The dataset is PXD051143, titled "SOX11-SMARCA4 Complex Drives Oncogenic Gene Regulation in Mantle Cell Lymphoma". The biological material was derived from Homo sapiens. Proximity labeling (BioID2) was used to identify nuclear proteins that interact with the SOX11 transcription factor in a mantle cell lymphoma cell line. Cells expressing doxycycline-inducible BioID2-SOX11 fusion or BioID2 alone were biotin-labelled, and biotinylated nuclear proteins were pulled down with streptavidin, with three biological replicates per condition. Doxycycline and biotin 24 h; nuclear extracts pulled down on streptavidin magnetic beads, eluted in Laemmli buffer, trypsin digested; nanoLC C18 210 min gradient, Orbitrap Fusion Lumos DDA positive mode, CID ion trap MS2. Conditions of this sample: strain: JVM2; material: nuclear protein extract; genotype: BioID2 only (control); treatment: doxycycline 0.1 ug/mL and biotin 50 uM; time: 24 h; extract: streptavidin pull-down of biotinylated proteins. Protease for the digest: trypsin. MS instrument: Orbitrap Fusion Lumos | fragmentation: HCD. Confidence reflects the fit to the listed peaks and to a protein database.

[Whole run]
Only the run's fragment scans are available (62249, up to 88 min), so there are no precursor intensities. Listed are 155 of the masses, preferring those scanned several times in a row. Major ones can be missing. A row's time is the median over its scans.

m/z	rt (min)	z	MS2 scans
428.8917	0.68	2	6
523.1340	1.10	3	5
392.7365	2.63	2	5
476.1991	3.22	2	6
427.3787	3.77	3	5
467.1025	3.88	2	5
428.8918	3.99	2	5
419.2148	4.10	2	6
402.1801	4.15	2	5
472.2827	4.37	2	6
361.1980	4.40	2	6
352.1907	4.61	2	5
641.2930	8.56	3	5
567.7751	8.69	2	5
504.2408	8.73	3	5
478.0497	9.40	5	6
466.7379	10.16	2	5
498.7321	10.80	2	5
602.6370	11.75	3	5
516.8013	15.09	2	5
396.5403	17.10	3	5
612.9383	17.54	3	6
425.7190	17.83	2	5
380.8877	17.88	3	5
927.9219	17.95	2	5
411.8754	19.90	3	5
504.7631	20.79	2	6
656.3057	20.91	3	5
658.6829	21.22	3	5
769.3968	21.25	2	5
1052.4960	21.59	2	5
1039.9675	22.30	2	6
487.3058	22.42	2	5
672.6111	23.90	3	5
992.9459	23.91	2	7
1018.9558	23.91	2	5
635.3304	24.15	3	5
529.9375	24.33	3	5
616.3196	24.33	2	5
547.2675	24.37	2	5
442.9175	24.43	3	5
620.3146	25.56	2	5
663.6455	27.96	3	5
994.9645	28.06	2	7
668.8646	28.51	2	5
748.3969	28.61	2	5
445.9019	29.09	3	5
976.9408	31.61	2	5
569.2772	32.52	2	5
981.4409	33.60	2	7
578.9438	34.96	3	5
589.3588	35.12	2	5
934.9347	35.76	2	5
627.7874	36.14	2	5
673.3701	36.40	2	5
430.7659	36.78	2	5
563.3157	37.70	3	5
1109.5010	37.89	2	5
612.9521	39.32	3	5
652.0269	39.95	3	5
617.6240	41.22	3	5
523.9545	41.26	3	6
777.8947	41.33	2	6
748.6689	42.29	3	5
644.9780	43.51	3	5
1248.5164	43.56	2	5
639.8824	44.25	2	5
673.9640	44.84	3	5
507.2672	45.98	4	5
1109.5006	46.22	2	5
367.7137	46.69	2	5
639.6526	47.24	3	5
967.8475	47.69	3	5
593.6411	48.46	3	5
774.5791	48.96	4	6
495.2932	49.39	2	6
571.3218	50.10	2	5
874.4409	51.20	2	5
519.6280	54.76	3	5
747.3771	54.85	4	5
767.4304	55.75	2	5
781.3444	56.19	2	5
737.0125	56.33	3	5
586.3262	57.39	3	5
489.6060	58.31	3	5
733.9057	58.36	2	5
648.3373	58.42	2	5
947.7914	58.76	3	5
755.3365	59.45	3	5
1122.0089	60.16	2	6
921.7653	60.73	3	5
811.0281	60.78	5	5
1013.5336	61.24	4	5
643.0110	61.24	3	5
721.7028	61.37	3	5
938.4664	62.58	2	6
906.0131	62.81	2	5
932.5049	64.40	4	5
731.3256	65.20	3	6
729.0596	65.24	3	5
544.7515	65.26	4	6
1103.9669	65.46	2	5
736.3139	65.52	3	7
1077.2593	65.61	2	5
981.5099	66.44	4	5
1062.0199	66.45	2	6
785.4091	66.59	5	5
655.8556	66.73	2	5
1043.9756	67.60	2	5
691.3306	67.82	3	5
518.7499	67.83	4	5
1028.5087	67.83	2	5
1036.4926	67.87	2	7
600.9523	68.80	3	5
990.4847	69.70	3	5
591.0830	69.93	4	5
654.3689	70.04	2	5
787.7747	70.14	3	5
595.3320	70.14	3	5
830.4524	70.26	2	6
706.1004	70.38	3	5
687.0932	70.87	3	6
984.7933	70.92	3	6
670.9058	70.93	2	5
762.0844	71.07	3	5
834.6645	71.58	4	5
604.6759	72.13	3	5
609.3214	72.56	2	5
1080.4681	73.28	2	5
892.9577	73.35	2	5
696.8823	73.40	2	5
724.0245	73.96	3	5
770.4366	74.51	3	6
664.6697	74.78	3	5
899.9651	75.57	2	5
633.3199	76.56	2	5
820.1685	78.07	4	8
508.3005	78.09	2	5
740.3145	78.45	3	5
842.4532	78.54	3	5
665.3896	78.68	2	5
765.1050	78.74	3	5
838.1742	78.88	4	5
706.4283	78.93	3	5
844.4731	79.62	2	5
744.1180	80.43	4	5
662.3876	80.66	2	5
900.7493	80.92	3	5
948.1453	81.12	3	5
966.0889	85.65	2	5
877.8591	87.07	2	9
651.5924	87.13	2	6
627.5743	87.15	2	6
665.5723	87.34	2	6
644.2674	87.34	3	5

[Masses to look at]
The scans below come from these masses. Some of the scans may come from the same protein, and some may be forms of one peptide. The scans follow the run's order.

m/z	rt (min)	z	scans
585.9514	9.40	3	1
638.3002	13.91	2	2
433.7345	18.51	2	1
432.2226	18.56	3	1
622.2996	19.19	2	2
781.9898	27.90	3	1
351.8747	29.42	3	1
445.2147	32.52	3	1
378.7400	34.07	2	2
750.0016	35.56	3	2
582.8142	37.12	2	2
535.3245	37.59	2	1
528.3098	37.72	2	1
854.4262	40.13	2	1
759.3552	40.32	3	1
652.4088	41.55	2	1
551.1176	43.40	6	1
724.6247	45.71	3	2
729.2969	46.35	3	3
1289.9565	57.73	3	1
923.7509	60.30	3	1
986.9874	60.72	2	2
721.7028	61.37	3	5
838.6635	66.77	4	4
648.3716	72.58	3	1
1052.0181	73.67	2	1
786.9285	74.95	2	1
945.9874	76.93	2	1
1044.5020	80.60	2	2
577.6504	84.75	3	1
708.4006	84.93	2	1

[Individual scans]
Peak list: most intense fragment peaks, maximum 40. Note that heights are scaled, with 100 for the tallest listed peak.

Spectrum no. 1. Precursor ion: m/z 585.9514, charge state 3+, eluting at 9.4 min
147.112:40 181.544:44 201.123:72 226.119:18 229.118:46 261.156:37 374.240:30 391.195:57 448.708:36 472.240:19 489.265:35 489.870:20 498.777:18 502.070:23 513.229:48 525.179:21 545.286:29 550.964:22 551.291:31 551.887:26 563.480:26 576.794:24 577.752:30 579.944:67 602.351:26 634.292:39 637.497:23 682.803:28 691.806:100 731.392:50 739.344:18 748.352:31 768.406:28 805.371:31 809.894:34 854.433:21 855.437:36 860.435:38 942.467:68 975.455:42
Annotation: y1 = 147.112, LD-CO internal = 201.123, LD internal = 229.118, y2 = 261.156, y3 = 374.240, b6^2+ = 391.195, b7^2+ = 448.708, y4-NH3 = 472.240, y4 = 489.265, b8^2+ = 513.229, b9^2+ = 577.752, p-H2O^3+ = 579.944, y5 = 602.351, b10^2+ = 634.292, b11-H2O^2+ = 682.803, b11^2+ = 691.806, y6 = 731.392, b12-H2O^2+ = 739.344, b12^2+ = 748.352, b13^2+ = 805.371, y13^2+ = 809.894, y7 = 860.435, y8 = 975.455
Candidates, best first:
  HKKEEEDEELDLNK (confidence 0.99)

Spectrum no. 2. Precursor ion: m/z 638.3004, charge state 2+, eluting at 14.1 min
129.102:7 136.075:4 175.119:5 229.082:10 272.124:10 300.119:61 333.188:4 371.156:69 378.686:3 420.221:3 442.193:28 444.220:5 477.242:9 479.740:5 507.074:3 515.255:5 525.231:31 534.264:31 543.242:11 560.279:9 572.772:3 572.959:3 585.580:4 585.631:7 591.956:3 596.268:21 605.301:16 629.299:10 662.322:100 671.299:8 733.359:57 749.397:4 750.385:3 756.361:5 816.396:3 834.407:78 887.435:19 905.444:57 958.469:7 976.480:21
Annotation: y1 = 175.119, b2 = 229.082, a3 = 272.124, b3 = 300.119, y3 = 333.188, b4 = 371.156, y4 = 420.221, b5 = 442.193, y11-H2O^2+ = 444.220, y5 = 477.242, y12-H2O^2+ = 479.740, y13-H2O^2+ = 515.255, b6-H2O = 525.231, y6 = 534.264, b6 = 543.242, y14-H2O^2+ = 572.772, b7-H2O = 596.268, y7 = 605.301, p-H2O^2+ = 629.299, y8 = 662.322, b8 = 671.299, y9 = 733.359, y10-H2O = 816.396, y10 = 834.407, y11-H2O = 887.435, y11 = 905.444, y12-H2O = 958.469, y12 = 976.480
Candidates, best first:
  (ac)-ADAAATAGAGGSGTR (confidence 0.99)

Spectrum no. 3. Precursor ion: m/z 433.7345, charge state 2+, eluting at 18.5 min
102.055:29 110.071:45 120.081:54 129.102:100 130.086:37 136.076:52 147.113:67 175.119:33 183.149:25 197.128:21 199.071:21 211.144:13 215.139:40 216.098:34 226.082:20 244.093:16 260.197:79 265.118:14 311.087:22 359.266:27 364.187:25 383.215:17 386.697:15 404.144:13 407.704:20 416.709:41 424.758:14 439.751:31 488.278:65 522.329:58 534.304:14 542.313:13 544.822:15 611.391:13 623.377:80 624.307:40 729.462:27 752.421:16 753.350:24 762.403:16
Annotation: E immonium = 102.055, y1-H2O = 129.102, y1-NH3 = 130.086, Y immonium = 136.076, y1 = 147.113, a2 = 216.098, b2-H2O = 226.082, b2 = 244.093, y2 = 260.197, y3 = 359.266, TYV internal = 364.187, y4 = 522.329, y5 = 623.377, y6 = 752.421
Candidates, best first:
  NETYVLK (confidence 0.99)

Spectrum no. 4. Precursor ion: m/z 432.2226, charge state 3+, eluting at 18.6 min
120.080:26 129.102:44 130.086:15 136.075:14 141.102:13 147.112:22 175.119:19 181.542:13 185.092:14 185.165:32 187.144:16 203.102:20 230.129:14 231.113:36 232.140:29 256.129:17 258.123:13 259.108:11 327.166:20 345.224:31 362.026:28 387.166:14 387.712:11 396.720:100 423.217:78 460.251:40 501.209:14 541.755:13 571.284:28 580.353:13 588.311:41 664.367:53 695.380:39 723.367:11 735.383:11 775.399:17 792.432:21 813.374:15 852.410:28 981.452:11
Annotation: F immonium = 120.080, y1-H2O = 129.102, y1-NH3 = 130.086, y1 = 147.112, a2 = 185.165, y8^2+ = 541.755, y5 = 723.367, y6 = 852.410, y7 = 981.452
Candidates, best first:
  VITEEEK(cm)NFK (confidence 0.70)

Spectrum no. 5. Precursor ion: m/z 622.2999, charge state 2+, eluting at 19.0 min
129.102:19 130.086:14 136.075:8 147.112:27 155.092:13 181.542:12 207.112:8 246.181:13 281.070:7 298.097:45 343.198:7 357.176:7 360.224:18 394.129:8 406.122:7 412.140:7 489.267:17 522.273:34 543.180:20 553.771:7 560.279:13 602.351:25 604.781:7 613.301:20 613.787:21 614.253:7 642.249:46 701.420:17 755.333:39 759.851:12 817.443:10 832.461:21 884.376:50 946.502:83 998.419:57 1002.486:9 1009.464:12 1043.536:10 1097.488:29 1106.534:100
Annotation: y1-H2O = 129.102, y1-NH3 = 130.086, y1 = 147.112, y2 = 246.181, b2 = 298.097, y3-NH3 = 343.198, LEN internal = 357.176, y3 = 360.224, b3-H2O = 394.129, C(cam)NM internal = 406.122, b3 = 412.140, y4 = 489.267, b4 = 543.180, y9^2+ = 553.771, y5 = 602.351, p-NH3^2+ = 613.787, a5 = 614.253, b5 = 642.249, y6 = 701.420, b6 = 755.333, y7 = 832.461, b7 = 884.376, y8 = 946.502, b8 = 998.419, b9 = 1097.488, y9 = 1106.534
Candidates, best first:
  HC(cam)NMVLENVK (confidence 0.99)

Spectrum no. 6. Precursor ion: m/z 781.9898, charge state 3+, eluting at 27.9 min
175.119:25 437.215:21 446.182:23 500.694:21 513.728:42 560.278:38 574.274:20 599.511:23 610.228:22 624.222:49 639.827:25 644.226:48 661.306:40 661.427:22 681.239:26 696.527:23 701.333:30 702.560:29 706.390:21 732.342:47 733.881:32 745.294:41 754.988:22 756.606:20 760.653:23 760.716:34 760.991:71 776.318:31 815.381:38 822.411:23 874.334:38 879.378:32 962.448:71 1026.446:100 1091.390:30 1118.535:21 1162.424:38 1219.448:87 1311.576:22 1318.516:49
Annotation: y1 = 175.119, y3 = 437.215, b3 = 446.182, y8^2+ = 513.728, y4 = 574.274, b11^2+ = 610.228, y5 = 661.306, y6 = 732.342, b6 = 745.294, p-CH4SO^3+ = 760.653, p-NH3^3+ = 776.318, y7-CH4SO = 815.381, b7 = 874.334, y7 = 879.378, y8-CH4SO = 962.448, y8 = 1026.446, b9 = 1091.390, y10-CH4SO = 1118.535, b10 = 1162.424, b11 = 1219.448, b12 = 1318.516
Candidates, best first:
  REC(cam)PSDEC(cam)GAGVFM(ox)ASHFDR (confidence 0.99)

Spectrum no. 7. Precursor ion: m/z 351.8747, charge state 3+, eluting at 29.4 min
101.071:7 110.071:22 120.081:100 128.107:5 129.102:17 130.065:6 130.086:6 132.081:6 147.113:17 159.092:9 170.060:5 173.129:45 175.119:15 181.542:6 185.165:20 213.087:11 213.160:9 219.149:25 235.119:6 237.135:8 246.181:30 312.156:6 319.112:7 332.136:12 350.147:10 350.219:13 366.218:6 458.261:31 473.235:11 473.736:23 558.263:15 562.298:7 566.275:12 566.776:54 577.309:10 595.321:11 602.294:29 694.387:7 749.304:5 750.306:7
Annotation: H immonium = 110.071, F immonium = 120.081, y1-H2O = 129.102, y1-NH3 = 130.086, y1 = 147.113, a2 = 219.149, y2 = 246.181, PDV internal = 312.156, HPD internal = 350.147, LVH internal = 350.219, y4 = 458.261, y5-H2O = 577.309, y5 = 595.321, y6 = 694.387
Candidates, best first:
  FVLVHPDVK (confidence 0.99)

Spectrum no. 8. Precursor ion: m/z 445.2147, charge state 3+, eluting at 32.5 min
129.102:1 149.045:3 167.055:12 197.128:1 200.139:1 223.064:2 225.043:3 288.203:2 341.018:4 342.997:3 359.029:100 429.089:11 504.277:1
Annotation: a2 = 200.139
Candidates, best first:
  NLNFEQHFER (confidence 0.60)

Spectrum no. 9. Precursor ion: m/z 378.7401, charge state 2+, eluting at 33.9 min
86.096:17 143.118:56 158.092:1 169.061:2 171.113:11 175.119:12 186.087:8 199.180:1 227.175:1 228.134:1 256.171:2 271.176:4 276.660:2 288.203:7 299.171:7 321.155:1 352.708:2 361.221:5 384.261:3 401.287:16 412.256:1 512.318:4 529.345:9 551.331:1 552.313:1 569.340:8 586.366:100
Annotation: L/I immonium = 86.096, a2 = 143.118, y1-NH3 = 158.092, b2 = 171.113, y1 = 175.119, GQ internal = 186.087, LI-CO internal = 199.180, LI internal = 227.175, b3 = 228.134, y2-NH3 = 271.176, y2 = 288.203, LGQ internal = 299.171, y3-NH3 = 384.261, y3 = 401.287, LGQL internal = 412.256, y4-NH3 = 512.318, y4 = 529.345, y5-NH3 = 569.340, y5 = 586.366
Candidates, best first:
  GLGQLIR (confidence 0.99)

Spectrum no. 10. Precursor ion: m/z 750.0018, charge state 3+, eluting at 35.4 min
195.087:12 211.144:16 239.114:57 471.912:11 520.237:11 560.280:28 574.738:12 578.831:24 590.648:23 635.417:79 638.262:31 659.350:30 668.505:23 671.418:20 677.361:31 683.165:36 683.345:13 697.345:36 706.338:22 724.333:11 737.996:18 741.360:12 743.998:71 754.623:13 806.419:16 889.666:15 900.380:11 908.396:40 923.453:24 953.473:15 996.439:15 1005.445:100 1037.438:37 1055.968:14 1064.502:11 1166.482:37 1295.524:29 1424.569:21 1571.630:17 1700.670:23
Annotation: PL internal = 211.144, b2 = 239.114, y4 = 520.237, y9-H2O^2+ = 574.738, b6-H2O = 659.350, b6 = 677.361, y5 = 706.338, p-H2O^3+ = 743.998, b7-H2O = 806.419, y14^2+ = 900.380, y7 = 908.396, b8 = 953.473, y16-H2O^2+ = 996.439, y16^2+ = 1005.445, y8 = 1037.438, y17^2+ = 1055.968, b9-H2O = 1064.502, y9 = 1166.482, y10 = 1295.524, y11 = 1424.569, y12 = 1571.630, y13 = 1700.670
Candidates, best first:
  HTPLVEFEEEESDK(cm)RESE (confidence 0.75)

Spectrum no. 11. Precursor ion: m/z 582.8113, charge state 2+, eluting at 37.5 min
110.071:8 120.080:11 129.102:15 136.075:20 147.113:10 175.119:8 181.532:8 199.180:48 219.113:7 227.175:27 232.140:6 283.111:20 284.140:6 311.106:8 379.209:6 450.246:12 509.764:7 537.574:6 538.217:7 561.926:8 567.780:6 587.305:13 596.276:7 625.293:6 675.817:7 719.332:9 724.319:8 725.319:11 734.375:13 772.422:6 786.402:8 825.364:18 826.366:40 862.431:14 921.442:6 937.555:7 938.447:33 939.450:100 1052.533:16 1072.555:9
Annotation: F immonium = 120.080, y1-H2O = 129.102, y1 = 147.113, a2 = 199.180, b2 = 227.175, y6 = 724.319, y7 = 825.364, y8 = 938.447
Candidates, best first:
  IIITEDGEFK (confidence 0.90)
Apparently also in the isolation window: M(ox)YSTDDGVQFHAFGR, 3+, precursor 582.92. Ions: y1 = 175.119, y2 = 232.140, b2 = 311.106, y3 = 379.209, y4 = 450.246, y5 = 587.305, y6 = 734.375, y7 = 862.431

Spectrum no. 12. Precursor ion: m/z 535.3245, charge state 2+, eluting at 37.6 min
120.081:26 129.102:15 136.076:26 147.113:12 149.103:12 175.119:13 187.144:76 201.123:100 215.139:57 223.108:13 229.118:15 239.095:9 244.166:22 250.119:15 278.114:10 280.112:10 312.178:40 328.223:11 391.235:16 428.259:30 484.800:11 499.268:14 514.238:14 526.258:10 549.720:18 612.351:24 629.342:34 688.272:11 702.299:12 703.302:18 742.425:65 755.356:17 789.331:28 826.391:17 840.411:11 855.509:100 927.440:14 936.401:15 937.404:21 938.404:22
Annotation: F immonium = 120.081, y1-H2O = 129.102, y1 = 147.113, a2 = 187.144, b2 = 215.139, y2 = 244.166, b3 = 328.223, y3 = 391.235, y7^2+ = 428.259, y8^2+ = 484.800, LTHF internal = 499.268, y5 = 629.342, y6 = 742.425, y7 = 855.509
Candidates, best first:
  TLILTHFPK (confidence 0.99)

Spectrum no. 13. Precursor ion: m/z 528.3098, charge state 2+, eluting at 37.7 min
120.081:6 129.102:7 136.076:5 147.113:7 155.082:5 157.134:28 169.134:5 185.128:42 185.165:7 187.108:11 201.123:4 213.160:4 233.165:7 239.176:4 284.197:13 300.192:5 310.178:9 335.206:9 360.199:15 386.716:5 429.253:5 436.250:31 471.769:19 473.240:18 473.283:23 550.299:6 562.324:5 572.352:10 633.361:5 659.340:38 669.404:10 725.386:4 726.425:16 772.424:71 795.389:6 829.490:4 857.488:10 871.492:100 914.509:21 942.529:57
Annotation: y1-H2O = 129.102, Y immonium = 136.076, y1 = 147.113, a2 = 157.134, b2 = 185.128, VL-CO internal = 185.165, VL internal = 213.160, b3 = 284.197, LK(cm) internal = 300.192, y2 = 310.178, y5^2+ = 386.716, y6^2+ = 436.250, y7^2+ = 471.769, y3 = 473.240, VLK(cm)Y internal = 562.324, y4 = 659.340, y5 = 772.424, y6 = 871.492, y7 = 942.529
Candidates, best first:
  LAVLK(cm)YYK (confidence 0.75)

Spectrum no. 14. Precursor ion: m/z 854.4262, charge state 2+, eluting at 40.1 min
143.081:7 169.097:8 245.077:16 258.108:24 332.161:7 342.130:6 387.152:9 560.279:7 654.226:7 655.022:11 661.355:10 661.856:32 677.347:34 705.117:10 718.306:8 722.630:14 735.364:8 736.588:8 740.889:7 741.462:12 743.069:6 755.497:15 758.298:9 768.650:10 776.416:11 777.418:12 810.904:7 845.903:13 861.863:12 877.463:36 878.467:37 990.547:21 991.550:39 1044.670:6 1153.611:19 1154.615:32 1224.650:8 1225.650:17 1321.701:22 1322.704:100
Annotation: b2 = 143.081, b3 = 258.108, PAY internal = 332.161, DEP internal = 342.130, b4 = 387.152, y13^2+ = 661.355, y7 = 677.347, b7 = 718.306, y8 = 776.416, y9 = 877.463, y9 isotope = 878.467, y10 = 990.547, y11 = 1153.611, y12 = 1224.650, y13 = 1321.701
Candidates, best first:
  AADEPAYLTVGTDVSAK (confidence 0.99)

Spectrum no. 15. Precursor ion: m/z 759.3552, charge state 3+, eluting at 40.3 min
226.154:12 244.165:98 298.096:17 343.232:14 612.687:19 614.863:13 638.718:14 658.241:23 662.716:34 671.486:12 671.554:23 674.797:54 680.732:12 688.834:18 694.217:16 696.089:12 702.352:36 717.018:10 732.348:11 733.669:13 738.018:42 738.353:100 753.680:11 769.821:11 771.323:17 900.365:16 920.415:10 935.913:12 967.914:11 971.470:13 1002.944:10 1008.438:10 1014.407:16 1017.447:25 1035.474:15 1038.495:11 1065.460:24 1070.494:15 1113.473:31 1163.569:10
Annotation: y2-H2O = 226.154, y2 = 244.165, b2 = 298.096, y3 = 343.232, b5 = 658.241, p-CH4SO^3+ = 738.018, p-CH4SO^3+ isotope = 738.353, p-NH3^3+ = 753.680, b6 = 771.323, b7 = 900.365, b16-NH3^2+ = 1008.438, b8 = 1014.407, y8 = 1035.474, b17^2+ = 1065.460, b9 = 1113.473, y9 = 1163.569
Candidates, best first:
  HC(cam)NM(ox)VLENVKEM(ox)WTEVPK (confidence 0.99)

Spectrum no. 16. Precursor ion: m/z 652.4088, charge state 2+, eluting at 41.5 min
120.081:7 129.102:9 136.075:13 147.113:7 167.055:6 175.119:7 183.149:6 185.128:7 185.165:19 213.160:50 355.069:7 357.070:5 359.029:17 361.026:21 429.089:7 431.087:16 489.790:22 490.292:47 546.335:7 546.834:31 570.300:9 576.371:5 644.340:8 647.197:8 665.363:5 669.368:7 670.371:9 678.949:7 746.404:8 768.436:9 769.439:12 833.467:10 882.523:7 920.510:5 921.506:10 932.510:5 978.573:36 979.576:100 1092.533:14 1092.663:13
Annotation: y1-H2O = 129.102, y1 = 147.113, a2 = 185.165, b2 = 213.160, y9^2+ = 489.790, y10^2+ = 546.335, y5 = 570.300, y6 = 669.368, y7 = 768.436, y9 = 978.573
Candidates, best first:
  LVIPLVVHSAQK (confidence 0.99)

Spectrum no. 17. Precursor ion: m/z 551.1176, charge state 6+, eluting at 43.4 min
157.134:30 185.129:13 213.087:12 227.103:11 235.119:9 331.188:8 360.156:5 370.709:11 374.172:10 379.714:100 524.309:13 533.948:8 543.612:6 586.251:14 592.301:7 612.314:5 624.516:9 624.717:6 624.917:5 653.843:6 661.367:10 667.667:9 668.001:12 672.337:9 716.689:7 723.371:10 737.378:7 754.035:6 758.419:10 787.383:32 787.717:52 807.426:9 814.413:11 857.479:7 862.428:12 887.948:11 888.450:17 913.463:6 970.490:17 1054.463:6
Annotation: a2 = 157.134, b2 = 185.129, PD internal = 213.087, PE internal = 227.103, PH internal = 235.119, y5^2+ = 331.188, FPD internal = 360.156, y6-H2O^2+ = 370.709, FPE internal = 374.172, y6^2+ = 379.714, y4 = 524.309, PEFPD internal = 586.251, b12-NH3^2+ = 612.314, y5 = 661.367, y11^2+ = 672.337, y6 = 758.419
Candidates, best first:
  ALTAGQNRPHPPHIPSHFPEFPDPHTYIK (confidence 0.90)

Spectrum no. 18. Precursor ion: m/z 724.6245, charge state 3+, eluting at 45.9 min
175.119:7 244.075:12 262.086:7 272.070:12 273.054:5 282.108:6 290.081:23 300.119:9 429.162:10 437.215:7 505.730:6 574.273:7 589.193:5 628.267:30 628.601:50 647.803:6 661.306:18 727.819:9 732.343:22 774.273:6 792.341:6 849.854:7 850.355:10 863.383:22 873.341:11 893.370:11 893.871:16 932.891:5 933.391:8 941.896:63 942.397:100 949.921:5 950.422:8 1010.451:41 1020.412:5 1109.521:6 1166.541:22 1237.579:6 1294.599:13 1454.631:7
Against scan 6, the neutral mass is about 172.10 Da lighter. The peaks in common include that scan's y1, y3, y4, y5 and y6.
Annotation: y1 = 175.119, a2 = 262.086, b2-H2O = 272.070, PSD-H2O internal = 282.108, b2 = 290.081, PSD internal = 300.119, PSDE internal = 429.162, y3 = 437.215, y8^2+ = 505.730, y4 = 574.273, b5 = 589.193, y17^3+ = 628.267, y17^3+ isotope = 628.601, y12^2+ = 647.803, y5 = 661.306, y13^2+ = 727.819, y6 = 732.343, y14^2+ = 792.341, y15^2+ = 849.854, y15^2+ isotope = 850.355, y7 = 863.383, y16^2+ = 893.370, y16^2+ isotope = 893.871, y17-H2O^2+ = 932.891, y17-NH3^2+ = 933.391, y17^2+ = 941.896, y17^2+ isotope = 942.397, y8 = 1010.451, y9 = 1109.521, y10 = 1166.541, y11 = 1237.579, y12 = 1294.599, y13 = 1454.631
Candidates, best first:
  EC(cam)PSDEC(cam)GAGVFMASHFDR (confidence 0.99)

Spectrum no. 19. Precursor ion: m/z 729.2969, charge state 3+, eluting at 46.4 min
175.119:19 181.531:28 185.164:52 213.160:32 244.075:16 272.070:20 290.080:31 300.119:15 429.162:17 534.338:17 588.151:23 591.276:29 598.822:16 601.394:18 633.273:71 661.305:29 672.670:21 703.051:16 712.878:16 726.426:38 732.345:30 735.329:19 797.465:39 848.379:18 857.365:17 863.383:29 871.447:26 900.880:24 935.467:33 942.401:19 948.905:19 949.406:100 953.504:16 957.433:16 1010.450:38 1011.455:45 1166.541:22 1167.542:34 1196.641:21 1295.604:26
Annotation: nothing assigned
Candidates, best first: unidentified

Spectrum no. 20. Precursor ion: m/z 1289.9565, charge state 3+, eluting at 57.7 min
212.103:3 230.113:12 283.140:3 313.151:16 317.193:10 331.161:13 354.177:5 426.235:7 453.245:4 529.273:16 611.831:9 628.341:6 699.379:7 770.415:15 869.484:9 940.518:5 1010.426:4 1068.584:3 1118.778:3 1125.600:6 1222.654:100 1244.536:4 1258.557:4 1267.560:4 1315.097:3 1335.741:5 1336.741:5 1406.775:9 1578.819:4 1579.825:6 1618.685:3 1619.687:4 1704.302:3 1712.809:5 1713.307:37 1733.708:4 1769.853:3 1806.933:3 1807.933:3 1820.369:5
Annotation: b2-H2O = 212.103, b2 = 230.113, PGGA internal = 283.140, b3-H2O = 313.151, y3 = 317.193, b3 = 331.161, PGGAA internal = 354.177, b4-H2O = 426.235, PGGAAV internal = 453.245, y5 = 529.273, y14^2+ = 611.831, y7 = 699.379, y8 = 770.415, y9 = 869.484, y10 = 940.518, y12 = 1068.584, y13 = 1125.600, y14 = 1222.654, b24-NH3^2+ = 1258.557, b25-NH3^2+ = 1315.097, y15 = 1335.741, y15 isotope = 1336.741, y16 = 1406.775, y18 = 1578.819, y18 isotope = 1579.825, y35-NH3^2+ = 1704.302, y35^2+ = 1712.809, y20 = 1806.933, y20 isotope = 1807.933
Candidates, best first:
  TQTLPSENSEESRVESTADDLGDALPGGAAVAAVPDAAR (confidence 0.90)

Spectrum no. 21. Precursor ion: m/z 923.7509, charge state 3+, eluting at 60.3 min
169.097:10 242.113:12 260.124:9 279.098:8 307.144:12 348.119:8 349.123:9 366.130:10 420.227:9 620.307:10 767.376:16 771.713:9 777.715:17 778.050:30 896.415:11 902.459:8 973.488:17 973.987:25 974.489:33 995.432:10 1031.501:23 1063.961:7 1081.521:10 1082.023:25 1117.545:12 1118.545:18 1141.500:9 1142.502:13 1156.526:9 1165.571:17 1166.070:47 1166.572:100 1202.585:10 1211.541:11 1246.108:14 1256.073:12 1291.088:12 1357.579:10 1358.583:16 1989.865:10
Annotation: b3-H2O = 242.113, b3 = 260.124, y2 = 307.144, y3 = 420.227, y5 = 620.307, y6 = 767.376, y7 = 896.415, y17^2+ = 995.432, y18^2+ = 1063.961, y9 = 1142.502, y21-NH3^2+ = 1211.541, y23^2+ = 1291.088, y11 = 1358.583, y17 = 1989.865
Candidates, best first:
  TSAAQAIHPGC(cam)GFLSEN(deam)MEFAELC(cam)K (confidence 0.65)

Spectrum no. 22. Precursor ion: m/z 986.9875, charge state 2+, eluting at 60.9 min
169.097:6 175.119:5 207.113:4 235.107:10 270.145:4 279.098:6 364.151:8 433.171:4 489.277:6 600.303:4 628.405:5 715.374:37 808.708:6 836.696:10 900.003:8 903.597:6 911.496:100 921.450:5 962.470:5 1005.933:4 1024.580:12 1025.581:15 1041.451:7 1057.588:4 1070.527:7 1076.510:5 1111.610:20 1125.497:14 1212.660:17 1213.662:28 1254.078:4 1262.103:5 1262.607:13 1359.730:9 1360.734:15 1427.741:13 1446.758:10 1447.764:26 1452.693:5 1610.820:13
Annotation: y1 = 175.119, a2 = 207.113, b2 = 235.107, b3 = 364.151, y4 = 489.277, y6 = 715.374, y8 = 911.496, y9 = 1024.580, y9 isotope = 1025.581, y10 = 1111.610, y11 = 1212.660, y12 = 1359.730, y12 isotope = 1360.734, y13 = 1446.758
Candidates, best first:
  YAEYSFTSLPVPESNLR (confidence 0.99)

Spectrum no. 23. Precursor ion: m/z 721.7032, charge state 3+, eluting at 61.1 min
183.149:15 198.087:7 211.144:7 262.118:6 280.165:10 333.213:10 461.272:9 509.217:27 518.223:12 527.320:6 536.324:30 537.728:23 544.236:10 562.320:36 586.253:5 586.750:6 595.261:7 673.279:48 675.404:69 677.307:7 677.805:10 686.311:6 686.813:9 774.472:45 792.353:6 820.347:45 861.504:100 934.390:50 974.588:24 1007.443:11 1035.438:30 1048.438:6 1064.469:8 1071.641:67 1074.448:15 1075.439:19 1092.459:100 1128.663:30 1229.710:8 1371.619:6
Annotation: PL-CO internal = 183.149, PL internal = 211.144, FN internal = 262.118, y3 = 333.213, y4 = 461.272, b8-H2O^2+ = 509.217, b8^2+ = 518.223, y10-H2O^2+ = 527.320, y10^2+ = 536.324, b9-H2O^2+ = 537.728, b4 = 544.236, y5 = 562.320, b10-H2O^2+ = 586.253, b10-NH3^2+ = 586.750, b10^2+ = 595.261, b5 = 673.279, y6 = 675.404, b12-H2O^2+ = 686.311, b12-H2O^2+ isotope = 686.813, y7 = 774.472, a6 = 792.353, b6 = 820.347, y8 = 861.504, b7 = 934.390, y9 = 974.588, a8 = 1007.443, b8 = 1035.438, a9 = 1064.469, y10 = 1071.641, b9-H2O = 1074.448, b9-NH3 = 1075.439, b9 = 1092.459, y11 = 1128.663, y12 = 1229.710, b12-H2O = 1371.619
Candidates, best first:
  REEEEFNTGPLSVLTQSVK (confidence 0.99)

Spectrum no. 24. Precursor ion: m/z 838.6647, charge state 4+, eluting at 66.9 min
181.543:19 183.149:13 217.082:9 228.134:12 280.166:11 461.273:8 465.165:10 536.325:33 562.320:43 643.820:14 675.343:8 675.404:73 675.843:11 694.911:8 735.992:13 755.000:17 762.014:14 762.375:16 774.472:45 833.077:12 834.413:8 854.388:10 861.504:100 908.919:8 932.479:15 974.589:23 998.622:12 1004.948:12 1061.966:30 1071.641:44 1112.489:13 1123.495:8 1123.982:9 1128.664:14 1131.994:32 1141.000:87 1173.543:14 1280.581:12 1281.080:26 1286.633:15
Relative to scan 23, this peptide measures about 1188.54 Da heavier. The peaks in common include scan 23's y5, y6, y7, y8, y9, y10, y10^2+ and y11. Shifted by that mass, divided by the ion's charge: scan 23's b8^2+ to 1112.489 (b18^2+ here).
Annotation: b2 = 217.082, y4 = 461.273, b4 = 465.165, y10^2+ = 536.325, y5 = 562.320, y6 = 675.404, y7 = 774.472, p-NH3^4+ = 834.413, y8 = 861.504, y9 = 974.589, b16^2+ = 1004.948, b17^2+ = 1061.966, y10 = 1071.641, b18^2+ = 1112.489, y11 = 1128.664, b19-H2O^2+ = 1131.994, b19^2+ = 1141.000, b22-H2O^2+ = 1280.581, b22-NH3^2+ = 1281.080
Candidates, best first:
  SEM(ox)TPEELQKREEEEFNTGPLSVLTQSVK (confidence 0.90)

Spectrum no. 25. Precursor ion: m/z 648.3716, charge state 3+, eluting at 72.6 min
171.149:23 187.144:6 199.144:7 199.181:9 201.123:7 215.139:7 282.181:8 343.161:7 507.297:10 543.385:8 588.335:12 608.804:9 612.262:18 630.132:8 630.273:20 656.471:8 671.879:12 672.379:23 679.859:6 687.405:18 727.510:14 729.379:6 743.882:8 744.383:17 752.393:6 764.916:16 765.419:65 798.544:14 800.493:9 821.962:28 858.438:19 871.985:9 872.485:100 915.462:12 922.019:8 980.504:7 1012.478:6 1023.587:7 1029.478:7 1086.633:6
Annotation: y3^2+ = 187.144, y5 = 543.385, b11^2+ = 608.804, y6 = 656.471, y7 = 727.510, b14^2+ = 729.379, b7 = 744.383, y8 = 798.544, y16^2+ = 872.485, y10 = 1086.633
Candidates, best first:
  KAAAK(cm)ESLC(cam)QAALGLILK (confidence 0.60)
  K(cm)AAAKESLC(cam)QAALGLILK (confidence 0.05)
Same sequence; the site is what is uncertain.

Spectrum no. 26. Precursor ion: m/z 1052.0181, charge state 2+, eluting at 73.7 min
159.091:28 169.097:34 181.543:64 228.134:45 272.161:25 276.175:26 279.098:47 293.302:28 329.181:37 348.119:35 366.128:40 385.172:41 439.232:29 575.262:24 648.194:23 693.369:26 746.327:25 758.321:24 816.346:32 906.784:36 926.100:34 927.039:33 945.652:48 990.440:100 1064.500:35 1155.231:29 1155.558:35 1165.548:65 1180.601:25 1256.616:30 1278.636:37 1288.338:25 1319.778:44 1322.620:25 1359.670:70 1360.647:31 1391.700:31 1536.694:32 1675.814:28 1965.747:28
Annotation: nothing assigned
Candidates, best first: no reliable match

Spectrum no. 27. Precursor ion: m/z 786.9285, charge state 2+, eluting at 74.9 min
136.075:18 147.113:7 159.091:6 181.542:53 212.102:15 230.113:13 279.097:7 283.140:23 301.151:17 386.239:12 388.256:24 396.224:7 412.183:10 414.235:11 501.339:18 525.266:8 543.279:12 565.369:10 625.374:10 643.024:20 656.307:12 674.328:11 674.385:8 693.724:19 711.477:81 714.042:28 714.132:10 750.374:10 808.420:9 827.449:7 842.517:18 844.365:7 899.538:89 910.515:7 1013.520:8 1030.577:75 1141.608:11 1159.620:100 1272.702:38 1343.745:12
Annotation: y1 = 147.113, b3-H2O = 212.102, b3 = 230.113, b4-H2O = 283.140, b4 = 301.151, a5 = 386.239, y3 = 388.256, b5-H2O = 396.224, b5 = 414.235, y4 = 501.339, b6-H2O = 525.266, b6 = 543.279, PLLLQ internal = 565.369, b7-H2O = 656.307, y6 = 711.477, y7 = 842.517, b9-H2O = 844.365, y8 = 899.538, y9 = 1030.577, y10-H2O = 1141.608, y10 = 1159.620, y11 = 1272.702, y12 = 1343.745
Candidates, best first:
  GATALEMGMPLLLQK (confidence 0.99)

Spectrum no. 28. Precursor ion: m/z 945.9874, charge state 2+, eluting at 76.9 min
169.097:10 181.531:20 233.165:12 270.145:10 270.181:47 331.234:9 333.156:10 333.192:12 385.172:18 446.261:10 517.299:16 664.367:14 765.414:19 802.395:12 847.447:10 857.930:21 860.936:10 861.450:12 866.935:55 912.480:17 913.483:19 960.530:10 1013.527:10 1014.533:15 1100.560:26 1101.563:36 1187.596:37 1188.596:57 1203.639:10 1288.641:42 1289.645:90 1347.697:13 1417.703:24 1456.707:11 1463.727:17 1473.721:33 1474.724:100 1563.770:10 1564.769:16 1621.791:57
Annotation: nothing assigned
Candidates, best first: no confident match
Several fragments fit a peptide of similar m/z: GVIFGQTSSTFTFADLAK, 2+, precursor 945.49. Ions: b3 = 270.181, y3 = 331.234, y4 = 446.261, y5 = 517.299, y6 = 664.367, y7 = 765.414, y8 = 912.480, y9 = 1013.527, y10 = 1100.560, y11 = 1187.596, y12 = 1288.641, y14 = 1473.721

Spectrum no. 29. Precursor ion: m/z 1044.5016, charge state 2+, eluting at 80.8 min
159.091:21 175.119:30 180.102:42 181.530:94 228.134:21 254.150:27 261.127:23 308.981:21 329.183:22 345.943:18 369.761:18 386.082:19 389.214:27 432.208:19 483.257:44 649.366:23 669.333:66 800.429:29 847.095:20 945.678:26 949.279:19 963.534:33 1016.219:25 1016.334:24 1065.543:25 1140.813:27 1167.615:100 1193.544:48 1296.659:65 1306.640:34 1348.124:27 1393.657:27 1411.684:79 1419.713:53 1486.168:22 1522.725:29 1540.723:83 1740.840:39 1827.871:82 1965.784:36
Annotation: y1 = 175.119, NL internal = 228.134, b2 = 261.127, y3 = 389.214, y5 = 649.366, y8 = 963.534, y10 = 1167.615, y11 = 1296.659, y12 = 1411.684, y13-H2O = 1522.725, y13 = 1540.723, y15 = 1740.840, y16 = 1827.871
Candidates, best first:
  IM(ox)SSLEDEGFSNLLFVDR (confidence 0.99)

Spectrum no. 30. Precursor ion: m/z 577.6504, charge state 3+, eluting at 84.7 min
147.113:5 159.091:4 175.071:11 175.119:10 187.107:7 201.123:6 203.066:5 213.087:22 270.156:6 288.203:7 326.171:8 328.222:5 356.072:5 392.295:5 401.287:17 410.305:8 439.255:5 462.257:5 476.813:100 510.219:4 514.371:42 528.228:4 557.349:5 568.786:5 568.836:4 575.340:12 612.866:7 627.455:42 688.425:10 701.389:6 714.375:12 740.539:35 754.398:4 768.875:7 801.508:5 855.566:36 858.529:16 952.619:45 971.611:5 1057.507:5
Annotation: y1 = 147.113, y3 = 462.257, y10^2+ = 557.349, y4 = 575.340, y11-NH3^2+ = 612.866, y5 = 688.425, y12^2+ = 701.389, y6 = 801.508, y7 = 858.529, y8 = 971.611
Candidates, best first:
  ESLC(cam)QAALGLILK(cm)EK (confidence 0.35)

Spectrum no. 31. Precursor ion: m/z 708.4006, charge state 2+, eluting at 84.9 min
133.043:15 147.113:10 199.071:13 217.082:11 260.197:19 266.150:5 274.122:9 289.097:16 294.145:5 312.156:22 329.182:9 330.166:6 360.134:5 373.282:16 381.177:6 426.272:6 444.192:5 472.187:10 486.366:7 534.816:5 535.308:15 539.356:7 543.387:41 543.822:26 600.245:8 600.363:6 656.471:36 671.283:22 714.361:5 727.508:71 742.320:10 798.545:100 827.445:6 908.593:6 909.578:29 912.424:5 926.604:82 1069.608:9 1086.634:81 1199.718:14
Annotation: C(cam) immonium = 133.043, y1 = 147.113, b2-H2O = 199.071, b2 = 217.082, y2 = 260.197, LC(cam) internal = 274.122, C(cam)Q internal = 289.097, b3-H2O = 312.156, b3 = 330.166, C(cam)QA internal = 360.134, y3 = 373.282, b4-H2O = 472.187, y4 = 486.366, y10-NH3^2+ = 535.308, y5 = 543.387, y10^2+ = 543.822, b5-H2O = 600.245, y11^2+ = 600.363, y6 = 656.471, b6-H2O = 671.283, y7 = 727.508, b7-H2O = 742.320, y8 = 798.545, y9-NH3 = 909.578, b9-H2O = 912.424, y9 = 926.604, y10-NH3 = 1069.608, y10 = 1086.634, y11 = 1199.718
Candidates, best first:
  ESLC(cam)QAALGLILK (confidence 0.99)

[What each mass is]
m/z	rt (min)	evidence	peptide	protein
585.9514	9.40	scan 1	HKKEEEDEELDLNK	WAPL
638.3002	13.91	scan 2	(ac)-ADAAATAGAGGSGTR	TAF8
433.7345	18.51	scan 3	NETYVLK	RIF1
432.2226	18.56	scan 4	VITEEEK(cm)NFK (uncertain)	RPL13, if the peptide is right
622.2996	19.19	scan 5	HC(cam)NMVLENVK	SNRPD2
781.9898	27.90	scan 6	REC(cam)PSDEC(cam)GAGVFM(ox)ASHFDR	RPS27A
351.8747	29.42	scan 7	FVLVHPDVK	CRNKL1
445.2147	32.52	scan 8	NLNFEQHFER (uncertain)	ARID4A, if the peptide is right
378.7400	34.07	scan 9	GLGQLIR	RIF1
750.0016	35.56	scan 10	HTPLVEFEEEESDK(cm)RESE (uncertain)	MCCC1, if the peptide is right
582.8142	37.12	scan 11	IIITEDGEFK	POLR2A
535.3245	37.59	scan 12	TLILTHFPK	KAT2A (or a close relative)
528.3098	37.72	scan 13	LAVLK(cm)YYK (uncertain)	RPS27A, if the peptide is right
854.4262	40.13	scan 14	AADEPAYLTVGTDVSAK	ARID4A
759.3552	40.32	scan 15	HC(cam)NM(ox)VLENVKEM(ox)WTEVPK	SNRPD2
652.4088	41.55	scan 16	LVIPLVVHSAQK	RIF1
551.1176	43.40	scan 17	ALTAGQNRPHPPHIPSHFPEFPDPHTYIK	TAF8
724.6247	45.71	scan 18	EC(cam)PSDEC(cam)GAGVFMASHFDR	RPS27A
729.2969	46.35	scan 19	no label	-
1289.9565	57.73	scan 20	TQTLPSENSEESRVESTADDLGDALPGGAAVAAVPDAAR	RIOX1
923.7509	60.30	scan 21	TSAAQAIHPGC(cam)GFLSEN(deam)MEFAELC(cam)K (uncertain)	MCCC1, if the peptide is right
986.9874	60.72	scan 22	YAEYSFTSLPVPESNLR	RIF1
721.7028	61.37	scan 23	REEEEFNTGPLSVLTQSVK	SNRPD2
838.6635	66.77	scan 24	SEM(ox)TPEELQKREEEEFNTGPLSVLTQSVK	SNRPD2
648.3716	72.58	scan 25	KAAAK(cm)ESLC(cam)QAALGLILK (uncertain)	MCCC1, if the peptide is right
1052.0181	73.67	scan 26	no label	-
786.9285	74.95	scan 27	GATALEMGMPLLLQK	RIF1
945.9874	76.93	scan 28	no label	-
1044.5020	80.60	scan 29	IM(ox)SSLEDEGFSNLLFVDR	RIF1
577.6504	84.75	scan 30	ESLC(cam)QAALGLILK(cm)EK (only a guess)	MCCC1, if the peptide is right
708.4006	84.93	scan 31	ESLC(cam)QAALGLILK	MCCC1

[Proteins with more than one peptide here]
- Scans 2 and 17: 2 peptides of Transcription initiation factor TFIID subunit 8 (TAF8, Q7Z7C8). These scans cover residues 2-16 and 133-161 of its 310 residues.
- Scans 3, 9, 16, 22, 27 and 29: 6 peptides of Telomere-associated protein RIF1 (RIF1, Q5UIP0). These scans cover residues 187-198, 203-217, 245-251, 738-755, 1659-1675 and 2317-2323 of its 2472 residues.
- Scans 5, 15, 23 and 24: 4 peptides of Small nuclear ribonucleoprotein Sm D2 (SNRPD2, P62316). These scans cover residues 9-37 and 62-79 of its 118 residues.
- Scans 6 and 18: 2 peptides of Ubiquitin-ribosomal protein eS31 fusion protein (RPS27A, P62979). These scans cover residues 119-138 of its 156 residues. Scan 13 may belong here too.